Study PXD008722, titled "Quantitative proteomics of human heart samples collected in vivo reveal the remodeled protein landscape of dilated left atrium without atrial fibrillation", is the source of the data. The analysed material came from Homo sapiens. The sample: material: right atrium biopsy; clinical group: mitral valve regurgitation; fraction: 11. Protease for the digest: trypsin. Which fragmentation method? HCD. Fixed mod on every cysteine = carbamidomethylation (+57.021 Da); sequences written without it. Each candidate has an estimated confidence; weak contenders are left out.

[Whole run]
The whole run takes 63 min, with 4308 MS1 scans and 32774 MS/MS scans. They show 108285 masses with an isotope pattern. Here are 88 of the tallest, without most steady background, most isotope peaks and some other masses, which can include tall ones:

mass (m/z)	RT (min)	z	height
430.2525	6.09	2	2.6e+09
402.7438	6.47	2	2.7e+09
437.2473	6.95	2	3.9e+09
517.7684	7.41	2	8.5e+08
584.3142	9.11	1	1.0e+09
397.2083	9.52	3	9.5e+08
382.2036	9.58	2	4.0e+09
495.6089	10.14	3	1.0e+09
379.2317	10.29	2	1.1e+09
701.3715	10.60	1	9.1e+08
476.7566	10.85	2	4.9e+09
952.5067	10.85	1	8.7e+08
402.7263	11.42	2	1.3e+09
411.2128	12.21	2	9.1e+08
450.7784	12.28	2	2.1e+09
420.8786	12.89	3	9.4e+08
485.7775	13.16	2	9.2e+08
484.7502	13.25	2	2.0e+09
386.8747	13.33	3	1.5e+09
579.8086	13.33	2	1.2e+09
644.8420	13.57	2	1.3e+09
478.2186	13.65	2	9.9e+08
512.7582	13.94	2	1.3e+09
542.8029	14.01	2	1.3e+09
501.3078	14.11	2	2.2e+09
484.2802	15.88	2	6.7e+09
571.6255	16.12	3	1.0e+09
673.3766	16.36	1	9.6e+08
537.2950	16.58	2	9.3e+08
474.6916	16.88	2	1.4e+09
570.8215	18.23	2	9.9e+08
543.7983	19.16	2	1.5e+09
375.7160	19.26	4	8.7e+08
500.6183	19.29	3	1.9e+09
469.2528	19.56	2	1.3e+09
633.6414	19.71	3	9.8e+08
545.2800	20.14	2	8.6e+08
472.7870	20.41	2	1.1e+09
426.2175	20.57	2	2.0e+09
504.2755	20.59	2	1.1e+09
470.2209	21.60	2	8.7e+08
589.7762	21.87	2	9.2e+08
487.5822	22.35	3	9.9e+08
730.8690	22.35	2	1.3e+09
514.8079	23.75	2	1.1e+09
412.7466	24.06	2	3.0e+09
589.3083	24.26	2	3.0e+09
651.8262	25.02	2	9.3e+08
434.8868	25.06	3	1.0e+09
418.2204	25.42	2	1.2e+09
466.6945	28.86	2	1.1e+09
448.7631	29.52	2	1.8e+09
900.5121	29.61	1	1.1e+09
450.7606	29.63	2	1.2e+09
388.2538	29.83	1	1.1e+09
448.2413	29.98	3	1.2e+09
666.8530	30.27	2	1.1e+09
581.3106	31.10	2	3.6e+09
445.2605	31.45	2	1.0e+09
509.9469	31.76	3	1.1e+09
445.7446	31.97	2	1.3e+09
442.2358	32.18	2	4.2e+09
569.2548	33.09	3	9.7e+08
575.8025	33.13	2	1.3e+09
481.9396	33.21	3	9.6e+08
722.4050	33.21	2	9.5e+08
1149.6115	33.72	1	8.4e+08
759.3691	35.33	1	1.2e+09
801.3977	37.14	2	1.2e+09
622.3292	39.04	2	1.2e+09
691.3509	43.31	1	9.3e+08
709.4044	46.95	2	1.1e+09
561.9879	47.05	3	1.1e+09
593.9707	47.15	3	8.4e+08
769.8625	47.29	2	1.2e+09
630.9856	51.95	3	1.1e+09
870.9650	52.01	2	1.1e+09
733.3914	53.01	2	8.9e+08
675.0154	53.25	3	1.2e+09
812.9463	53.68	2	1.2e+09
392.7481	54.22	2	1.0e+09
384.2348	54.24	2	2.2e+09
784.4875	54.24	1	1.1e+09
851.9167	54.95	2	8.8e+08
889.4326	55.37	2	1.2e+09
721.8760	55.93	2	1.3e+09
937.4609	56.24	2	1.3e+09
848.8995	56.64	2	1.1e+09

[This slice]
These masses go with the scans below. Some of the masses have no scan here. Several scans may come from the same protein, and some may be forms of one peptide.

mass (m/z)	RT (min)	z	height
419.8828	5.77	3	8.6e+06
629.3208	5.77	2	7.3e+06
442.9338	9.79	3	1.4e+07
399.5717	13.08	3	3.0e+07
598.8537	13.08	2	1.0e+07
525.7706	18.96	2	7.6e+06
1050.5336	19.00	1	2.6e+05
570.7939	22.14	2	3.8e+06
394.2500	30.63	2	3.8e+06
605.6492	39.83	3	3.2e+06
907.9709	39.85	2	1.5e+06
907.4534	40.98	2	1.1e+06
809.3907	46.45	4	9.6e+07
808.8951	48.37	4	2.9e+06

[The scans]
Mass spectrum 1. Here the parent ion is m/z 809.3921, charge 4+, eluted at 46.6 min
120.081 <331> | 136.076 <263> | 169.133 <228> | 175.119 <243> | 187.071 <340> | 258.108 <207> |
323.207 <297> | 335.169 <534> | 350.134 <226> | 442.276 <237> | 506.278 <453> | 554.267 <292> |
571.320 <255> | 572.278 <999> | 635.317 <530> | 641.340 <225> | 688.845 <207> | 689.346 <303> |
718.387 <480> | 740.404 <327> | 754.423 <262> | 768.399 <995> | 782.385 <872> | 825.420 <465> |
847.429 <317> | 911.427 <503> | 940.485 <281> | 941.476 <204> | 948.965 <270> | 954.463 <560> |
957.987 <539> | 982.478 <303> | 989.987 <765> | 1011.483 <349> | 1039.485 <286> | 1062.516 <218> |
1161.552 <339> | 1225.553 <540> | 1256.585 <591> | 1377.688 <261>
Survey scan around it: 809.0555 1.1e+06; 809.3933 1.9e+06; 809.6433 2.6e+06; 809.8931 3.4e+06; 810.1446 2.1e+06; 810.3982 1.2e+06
Annotated peaks:
- 175.119: y(1)
- 506.278: y(4)
- 635.317: y(5)
- 782.385: y(6)
- 911.427: y(7)
- 1039.485: y(8)
- 1225.553: y(10)
- 989.987: y(16) 2+
- 572.278: b(6)
- 335.169: b(7) 2+
- 768.399: b(8)
- 825.420: b(9)
- 954.463: b(10)
- 1011.483: b(11)
- 1256.585: b(14)
- 948.965: b(19) 2+
- 442.276: y(4)-CH4SO
- 571.320: y(5)-CH4SO
- 718.387: y(6)-CH4SO
- 847.429: y(7)-CH4SO
- 1161.552: y(10)-CH4SO
- 957.987: y(16)-CH4SO 2+
- 554.267: b(6)-H2O
- 740.404: a(8)
- 187.071: internal GE
- 258.108: internal EQ
- 323.207: internal PPK
- 641.340: internal PPKW(kyn)Q
- 754.423: internal PPKW(kyn)QI
- 120.081: imm. F
Ranking:
1. SRSPGSPVGEGTGSPPKW(kyn)QIGEQEFEALM(ox)R (85%)

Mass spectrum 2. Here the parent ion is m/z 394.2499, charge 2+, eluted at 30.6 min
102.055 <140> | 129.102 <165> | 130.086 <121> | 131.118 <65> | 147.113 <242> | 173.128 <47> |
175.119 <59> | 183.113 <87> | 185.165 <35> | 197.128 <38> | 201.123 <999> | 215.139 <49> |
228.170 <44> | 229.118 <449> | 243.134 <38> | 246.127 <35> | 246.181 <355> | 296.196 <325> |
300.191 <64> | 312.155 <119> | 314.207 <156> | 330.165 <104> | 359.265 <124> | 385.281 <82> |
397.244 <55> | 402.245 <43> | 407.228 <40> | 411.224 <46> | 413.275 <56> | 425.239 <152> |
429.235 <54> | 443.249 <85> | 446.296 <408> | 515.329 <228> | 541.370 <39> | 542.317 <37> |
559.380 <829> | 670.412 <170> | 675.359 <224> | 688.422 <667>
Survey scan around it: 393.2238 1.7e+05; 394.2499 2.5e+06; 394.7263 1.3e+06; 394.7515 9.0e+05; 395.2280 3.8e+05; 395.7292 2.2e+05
Annotated peaks:
- 147.113: y(1)
- 246.181: y(2)
- 359.265: y(3)
- 446.296: y(4)
- 559.380: y(5)
- 688.422: y(6)
- 229.118: b(2)
- 429.235: b(4)
- 542.317: b(5)
- 129.102: y(1)-H2O
- 130.086: y(1)-NH3
- 228.170: y(2)-H2O
- 215.139: y(4)-NH3 2+
- 541.370: y(5)-H2O
- 670.412: y(6)-H2O
- 411.224: b(4)-H2O
- 201.123: a(2)
- 314.207: a(3)
- 243.134: internal EI
- 300.191: internal SLV
- 312.155: internal EIS-H2O
- 330.165: internal EIS
- 413.275: internal ISLV
- 443.249: internal EISL
- 102.055: imm. E
Ranking:
1. VEISLVK (99%)

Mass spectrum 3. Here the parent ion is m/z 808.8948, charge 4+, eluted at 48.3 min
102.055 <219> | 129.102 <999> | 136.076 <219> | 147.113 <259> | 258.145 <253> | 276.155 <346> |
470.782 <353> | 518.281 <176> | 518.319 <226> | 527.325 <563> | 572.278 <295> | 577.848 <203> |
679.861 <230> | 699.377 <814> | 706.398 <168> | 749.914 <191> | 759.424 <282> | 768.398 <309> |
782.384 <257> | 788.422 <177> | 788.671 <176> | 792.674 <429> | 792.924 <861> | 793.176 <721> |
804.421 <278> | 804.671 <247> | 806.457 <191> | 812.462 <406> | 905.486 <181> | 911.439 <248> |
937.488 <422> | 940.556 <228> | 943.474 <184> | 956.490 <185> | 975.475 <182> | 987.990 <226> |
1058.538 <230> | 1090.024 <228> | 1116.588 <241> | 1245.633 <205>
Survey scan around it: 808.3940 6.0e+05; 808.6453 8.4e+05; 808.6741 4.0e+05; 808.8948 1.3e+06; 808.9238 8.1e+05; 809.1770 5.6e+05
Annotated peaks:
- 782.384: y(6)
- 987.990: y(16) 2+
- 572.278: b(6)
- 768.398: b(8)
- 102.055: imm. E
Ranking:
1. SRSPGSPVGEGTGSPPKWQIGEQEFEALM(ox)R with an M+2 precursor (60%)

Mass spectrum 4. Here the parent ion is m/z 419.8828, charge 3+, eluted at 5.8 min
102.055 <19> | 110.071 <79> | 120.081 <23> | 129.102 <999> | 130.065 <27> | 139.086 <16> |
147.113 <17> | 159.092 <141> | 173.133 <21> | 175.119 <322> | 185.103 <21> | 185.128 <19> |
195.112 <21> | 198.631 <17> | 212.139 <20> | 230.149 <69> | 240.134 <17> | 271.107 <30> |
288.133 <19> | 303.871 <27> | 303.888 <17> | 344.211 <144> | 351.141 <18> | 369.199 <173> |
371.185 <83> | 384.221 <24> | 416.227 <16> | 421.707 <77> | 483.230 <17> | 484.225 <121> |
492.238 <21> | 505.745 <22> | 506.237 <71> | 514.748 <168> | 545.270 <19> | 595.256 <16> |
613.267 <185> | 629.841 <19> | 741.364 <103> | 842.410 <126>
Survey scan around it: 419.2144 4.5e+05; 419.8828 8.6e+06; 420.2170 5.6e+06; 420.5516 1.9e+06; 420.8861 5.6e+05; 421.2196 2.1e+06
Annotated peaks:
- 175.119: y(1)
- 369.199: y(3)
- 185.103: y(3) 2+
- 484.225: y(4)
- 613.267: y(5)
- 741.364: y(6)
- 371.185: y(6) 2+
- 842.410: y(7)
- 421.707: y(7) 2+
- 514.748: y(8) 2+
- 230.149: b(2)
- 416.227: b(3)
- 595.256: y(5)-H2O
- 505.745: y(8)-H2O 2+
- 506.237: y(8)-NH3 2+
- 212.139: b(2)-H2O
- 288.133: internal WT
- 545.270: internal WTKE
- 102.055: imm. E
- 110.071: imm. H
- 159.092: imm. W
Ranking:
1. TKWTKEDGHR (99%)

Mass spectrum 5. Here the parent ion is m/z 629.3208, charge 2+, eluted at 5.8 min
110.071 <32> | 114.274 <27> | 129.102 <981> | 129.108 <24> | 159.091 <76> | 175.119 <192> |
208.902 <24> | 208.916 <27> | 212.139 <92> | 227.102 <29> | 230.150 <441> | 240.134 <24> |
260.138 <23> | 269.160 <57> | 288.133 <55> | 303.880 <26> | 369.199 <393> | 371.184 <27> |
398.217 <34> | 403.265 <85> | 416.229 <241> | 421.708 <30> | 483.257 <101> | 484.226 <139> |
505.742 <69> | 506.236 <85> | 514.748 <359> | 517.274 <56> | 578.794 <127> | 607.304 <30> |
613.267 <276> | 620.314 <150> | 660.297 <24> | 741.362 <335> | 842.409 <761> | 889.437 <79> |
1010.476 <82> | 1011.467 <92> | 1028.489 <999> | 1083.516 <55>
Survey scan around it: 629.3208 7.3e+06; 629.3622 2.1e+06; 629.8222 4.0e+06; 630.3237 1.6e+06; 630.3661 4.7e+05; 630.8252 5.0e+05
The same neutral mass as scan 4, at another charge and at about the same time. Recurring here: that scan's y(3), y(4), y(5), y(6), y(6) 2+, y(7), y(7) 2+ and y(8) 2+.
Annotated peaks:
- 175.119: y(1)
- 369.199: y(3)
- 484.226: y(4)
- 613.267: y(5)
- 741.362: y(6)
- 371.184: y(6) 2+
- 842.409: y(7)
- 421.708: y(7) 2+
- 1028.489: y(8)
- 514.748: y(8) 2+
- 578.794: y(9) 2+
- 230.150: b(2)
- 416.229: b(3)
- 517.274: b(4)
- 889.437: b(7)
- 1083.516: b(9)
- 1010.476: y(8)-H2O
- 1011.467: y(8)-NH3
- 505.742: y(8)-H2O 2+
- 506.236: y(8)-NH3 2+
- 212.139: b(2)-H2O
- 398.217: b(3)-H2O
- 620.314: p-H2O 2+
- 260.138: internal WT-CO
- 288.133: internal WT
- 110.071: imm. H
- 159.091: imm. W
Ranking:
1. TKWTKEDGHR (99%)

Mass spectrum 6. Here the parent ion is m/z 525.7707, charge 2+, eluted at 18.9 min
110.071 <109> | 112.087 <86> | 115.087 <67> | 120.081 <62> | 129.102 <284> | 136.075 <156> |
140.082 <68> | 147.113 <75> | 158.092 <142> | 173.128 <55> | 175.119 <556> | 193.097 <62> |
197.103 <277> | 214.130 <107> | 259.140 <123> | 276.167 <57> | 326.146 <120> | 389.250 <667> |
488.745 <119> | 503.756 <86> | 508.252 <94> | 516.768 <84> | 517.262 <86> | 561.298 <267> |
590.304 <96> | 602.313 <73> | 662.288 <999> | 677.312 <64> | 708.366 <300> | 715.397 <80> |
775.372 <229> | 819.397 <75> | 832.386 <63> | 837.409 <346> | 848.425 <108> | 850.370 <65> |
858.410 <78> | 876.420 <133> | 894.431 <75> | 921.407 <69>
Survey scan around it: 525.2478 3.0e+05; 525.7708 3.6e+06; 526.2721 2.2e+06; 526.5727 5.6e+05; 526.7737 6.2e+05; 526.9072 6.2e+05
Annotated peaks:
- 175.119: y(1)
- 276.167: y(2)
- 389.250: y(3)
- 561.298: y(5)
- 708.366: y(6)
- 837.409: y(7)
- 214.130: b(2)
- 662.288: b(6)
- 775.372: b(7)
- 876.420: b(8)
- 158.092: y(1)-NH3
- 259.140: y(2)-NH3
- 819.397: y(7)-H2O
- 488.745: y(8)-NH3 2+
- 197.103: b(2)-NH3
- 326.146: b(3)-NH3
- 858.410: b(8)-H2O
- 848.425: a(8)
- 516.768: p-H2O 2+
- 112.087: imm. R-NH3
- 120.081: imm. F
Ranking:
1. GREFGN(deam)LTR (99%)

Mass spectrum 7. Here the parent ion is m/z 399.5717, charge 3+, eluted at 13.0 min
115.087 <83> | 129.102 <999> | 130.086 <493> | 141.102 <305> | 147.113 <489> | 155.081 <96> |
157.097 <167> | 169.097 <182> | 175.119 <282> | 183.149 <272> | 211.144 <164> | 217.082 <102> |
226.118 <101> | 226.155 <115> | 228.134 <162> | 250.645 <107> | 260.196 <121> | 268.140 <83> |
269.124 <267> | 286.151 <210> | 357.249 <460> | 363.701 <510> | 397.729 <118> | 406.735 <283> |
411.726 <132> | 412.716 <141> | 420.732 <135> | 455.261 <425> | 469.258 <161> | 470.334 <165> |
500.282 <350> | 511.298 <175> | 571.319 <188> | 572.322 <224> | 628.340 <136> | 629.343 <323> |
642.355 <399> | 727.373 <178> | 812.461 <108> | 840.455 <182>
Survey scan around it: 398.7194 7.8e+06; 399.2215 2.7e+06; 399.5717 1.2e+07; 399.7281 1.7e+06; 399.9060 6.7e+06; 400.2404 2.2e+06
Annotated peaks:
- 147.113: y(1)
- 260.196: y(2)
- 357.249: y(3)
- 470.334: y(4)
- 286.151: b(2)
- 511.298: b(4)
- 727.373: b(6)
- 840.455: b(7)
- 420.732: b(7) 2+
- 469.258: b(8) 2+
- 129.102: y(1)-H2O
- 130.086: y(1)-NH3
- 268.140: b(2)-H2O
- 269.124: b(2)-NH3
- 411.726: b(7)-H2O 2+
- 812.461: a(7)
Ranking:
1. ERPKSELPLK (99%)

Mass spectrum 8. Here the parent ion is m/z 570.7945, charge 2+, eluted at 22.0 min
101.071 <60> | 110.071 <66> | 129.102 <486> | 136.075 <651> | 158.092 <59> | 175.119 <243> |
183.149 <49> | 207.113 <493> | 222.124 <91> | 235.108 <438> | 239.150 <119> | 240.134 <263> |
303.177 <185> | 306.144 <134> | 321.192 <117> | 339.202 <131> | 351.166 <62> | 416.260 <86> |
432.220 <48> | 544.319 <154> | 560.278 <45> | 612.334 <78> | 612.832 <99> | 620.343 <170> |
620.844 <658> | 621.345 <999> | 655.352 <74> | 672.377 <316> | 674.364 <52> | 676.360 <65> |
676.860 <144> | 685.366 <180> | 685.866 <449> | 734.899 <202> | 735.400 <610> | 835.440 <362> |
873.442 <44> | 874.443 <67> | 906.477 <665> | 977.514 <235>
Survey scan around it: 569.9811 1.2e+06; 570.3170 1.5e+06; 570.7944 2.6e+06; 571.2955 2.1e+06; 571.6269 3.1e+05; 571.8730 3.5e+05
Annotated peaks:
- 175.119: y(1)
- 303.177: y(2)
- 416.260: y(3)
- 544.319: y(4)
- 672.377: y(5)
- 835.440: y(6)
- 906.477: y(7)
- 977.514: y(8)
- 235.108: b(2)
- 306.144: b(3)
- 158.092: y(1)-NH3
- 655.352: y(5)-NH3
- 207.113: a(2)
- 101.071: imm. Q
- 136.075: imm. Y
Ranking:
1. YAAYQQLQR (99%)

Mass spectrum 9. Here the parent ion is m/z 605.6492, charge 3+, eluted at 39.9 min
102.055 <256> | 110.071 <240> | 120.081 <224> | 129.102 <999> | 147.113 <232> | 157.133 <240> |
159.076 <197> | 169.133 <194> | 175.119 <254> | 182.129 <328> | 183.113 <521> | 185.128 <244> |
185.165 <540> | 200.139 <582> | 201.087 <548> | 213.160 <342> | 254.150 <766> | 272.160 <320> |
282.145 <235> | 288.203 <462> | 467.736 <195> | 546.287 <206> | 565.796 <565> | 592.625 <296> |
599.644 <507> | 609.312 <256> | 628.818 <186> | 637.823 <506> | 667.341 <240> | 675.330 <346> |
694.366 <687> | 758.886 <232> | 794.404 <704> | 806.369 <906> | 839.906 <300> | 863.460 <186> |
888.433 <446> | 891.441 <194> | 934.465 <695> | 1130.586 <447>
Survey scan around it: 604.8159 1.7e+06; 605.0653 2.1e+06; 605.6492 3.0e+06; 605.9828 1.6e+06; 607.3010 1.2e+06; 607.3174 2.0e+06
Annotated peaks:
- 175.119: y(1)
- 288.203: y(2)
- 546.287: y(4)
- 675.330: y(5)
- 806.369: y(6)
- 934.465: y(7)
- 467.736: y(7) 2+
- 1130.586: y(9)
- 565.796: y(9) 2+
- 609.312: y(10) 2+
- 637.823: y(11) 2+
- 694.366: y(12) 2+
- 758.886: y(13) 2+
- 794.404: y(14) 2+
- 628.818: y(11)-H2O 2+
- 282.145: b(3)-NH3
- 667.341: b(7)-H2O
- 863.460: b(9)-H2O
- 200.139: a(2)
- 599.644: p-H2O 3+
- 201.087: internal AE
- 102.055: imm. E
Ranking:
1. QVAELGSPVKMEEEIR (99%)

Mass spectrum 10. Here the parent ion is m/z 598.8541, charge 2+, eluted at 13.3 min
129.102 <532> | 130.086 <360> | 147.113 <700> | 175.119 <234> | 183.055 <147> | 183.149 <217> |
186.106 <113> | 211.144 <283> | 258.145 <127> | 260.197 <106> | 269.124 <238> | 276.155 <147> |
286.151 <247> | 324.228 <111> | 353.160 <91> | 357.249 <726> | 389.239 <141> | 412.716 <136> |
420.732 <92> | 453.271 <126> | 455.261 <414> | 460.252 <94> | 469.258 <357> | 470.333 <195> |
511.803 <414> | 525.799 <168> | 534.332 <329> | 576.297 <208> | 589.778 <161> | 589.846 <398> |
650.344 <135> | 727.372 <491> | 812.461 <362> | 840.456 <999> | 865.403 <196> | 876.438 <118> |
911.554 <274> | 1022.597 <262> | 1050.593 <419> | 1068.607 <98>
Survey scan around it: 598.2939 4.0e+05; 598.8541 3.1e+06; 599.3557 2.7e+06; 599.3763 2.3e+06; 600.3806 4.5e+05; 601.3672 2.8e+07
Same neutral mass as scan 7, at another charge and at about the same time. The peaks in common include that scan's b(6), b(7), b(7) 2+, b(8) 2+, y(1), y(2), y(3) and y(4).
Annotated peaks:
- 147.113: y(1)
- 260.197: y(2)
- 357.249: y(3)
- 470.333: y(4)
- 911.554: y(8)
- 534.332: y(9) 2+
- 286.151: b(2)
- 727.372: b(6)
- 840.456: b(7)
- 420.732: b(7) 2+
- 469.258: b(8) 2+
- 1050.593: b(9)
- 525.799: b(9) 2+
- 129.102: y(1)-H2O
- 130.086: y(1)-NH3
- 269.124: b(2)-NH3
- 460.252: b(8)-H2O 2+
- 812.461: a(7)
- 1022.597: a(9)
- 589.846: p-H2O 2+
- 183.149: internal LP-CO
- 211.144: internal LP
- 324.228: internal LPL
- 453.271: internal ELPL
Ranking:
1. ERPKSELPLK (99%)

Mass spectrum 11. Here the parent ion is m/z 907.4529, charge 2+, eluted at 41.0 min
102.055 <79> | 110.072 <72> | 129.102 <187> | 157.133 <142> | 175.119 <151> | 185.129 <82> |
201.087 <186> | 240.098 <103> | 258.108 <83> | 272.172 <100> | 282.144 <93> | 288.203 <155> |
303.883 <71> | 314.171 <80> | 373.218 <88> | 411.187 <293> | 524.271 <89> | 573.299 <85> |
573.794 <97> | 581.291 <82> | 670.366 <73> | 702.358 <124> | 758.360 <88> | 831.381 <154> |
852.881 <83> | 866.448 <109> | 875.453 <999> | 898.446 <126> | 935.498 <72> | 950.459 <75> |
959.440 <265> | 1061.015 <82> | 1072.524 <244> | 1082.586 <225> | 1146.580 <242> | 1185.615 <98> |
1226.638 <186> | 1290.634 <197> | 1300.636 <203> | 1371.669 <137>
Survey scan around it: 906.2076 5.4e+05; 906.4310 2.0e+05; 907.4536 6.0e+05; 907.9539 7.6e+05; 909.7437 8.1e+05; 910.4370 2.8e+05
Annotated peaks:
- 175.119: y(1)
- 288.203: y(2)
- 950.459: y(7)
- 1146.580: y(9)
- 573.794: y(9) 2+
- 1290.634: y(11)
- 702.358: y(12) 2+
- 282.144: b(3)
- 411.187: b(4)
- 524.271: b(5)
- 581.291: b(6)
- 1082.586: y(9)-CH4SO
- 1226.638: y(11)-CH4SO
- 670.366: y(12)-CH4SO 2+
- 875.453: p-CH4SO 2+
- 898.446: p-H2O 2+
- 314.171: internal AEL
- 102.055: imm. E
Ranking:
1. (pyro)-QVAELGSPVKM(ox)EEEIR (99%)

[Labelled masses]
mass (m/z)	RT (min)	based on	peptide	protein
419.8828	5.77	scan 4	TKWTKEDGHR	ADD1
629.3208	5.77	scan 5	TKWTKEDGHR	ADD1
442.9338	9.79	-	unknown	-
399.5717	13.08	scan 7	ERPKSELPLK	ITGB1BP2
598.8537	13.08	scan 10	ERPKSELPLK	ITGB1BP2
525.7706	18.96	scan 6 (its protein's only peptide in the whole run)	GREFGN(deam)LTR	UQCRQ (rests on one peptide)
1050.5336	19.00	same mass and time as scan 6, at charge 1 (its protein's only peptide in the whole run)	GREFGN(deam)LTR	UQCRQ (rests on one peptide)
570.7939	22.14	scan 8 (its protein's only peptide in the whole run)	YAAYQQLQR	SRXN1 (rests on one peptide)
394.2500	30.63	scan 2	VEISLVK	ITGB1BP2
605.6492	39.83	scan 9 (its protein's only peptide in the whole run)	QVAELGSPVKMEEEIR	SPON1 (rests on one peptide)
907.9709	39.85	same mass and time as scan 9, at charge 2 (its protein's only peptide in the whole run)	QVAELGSPVKMEEEIR	SPON1 (rests on one peptide)
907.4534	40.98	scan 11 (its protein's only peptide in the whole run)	(pyro)-QVAELGSPVKM(ox)EEEIR	SPON1 (rests on one peptide)
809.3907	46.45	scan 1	SRSPGSPVGEGTGSPPKW(kyn)QIGEQEFEALM(ox)R	ADD1
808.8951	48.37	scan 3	SRSPGSPVGEGTGSPPKWQIGEQEFEALM(ox)R with an M+2 precursor (uncertain)	ADD1, if the peptide is right

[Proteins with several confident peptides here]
- Scans 1, 4 and 5: 2 peptides of Alpha-adducin (ADD1, P35611). These scans cover residues 353-382 and 470-479 of its 737 residues. Scan 3 may belong here too.
- Scans 2, 7 and 10: 2 peptides of Integrin beta-1-binding protein 2 (ITGB1BP2, Q9UKP3). These scans cover residues 103-112 and 288-294 of its 347 residues.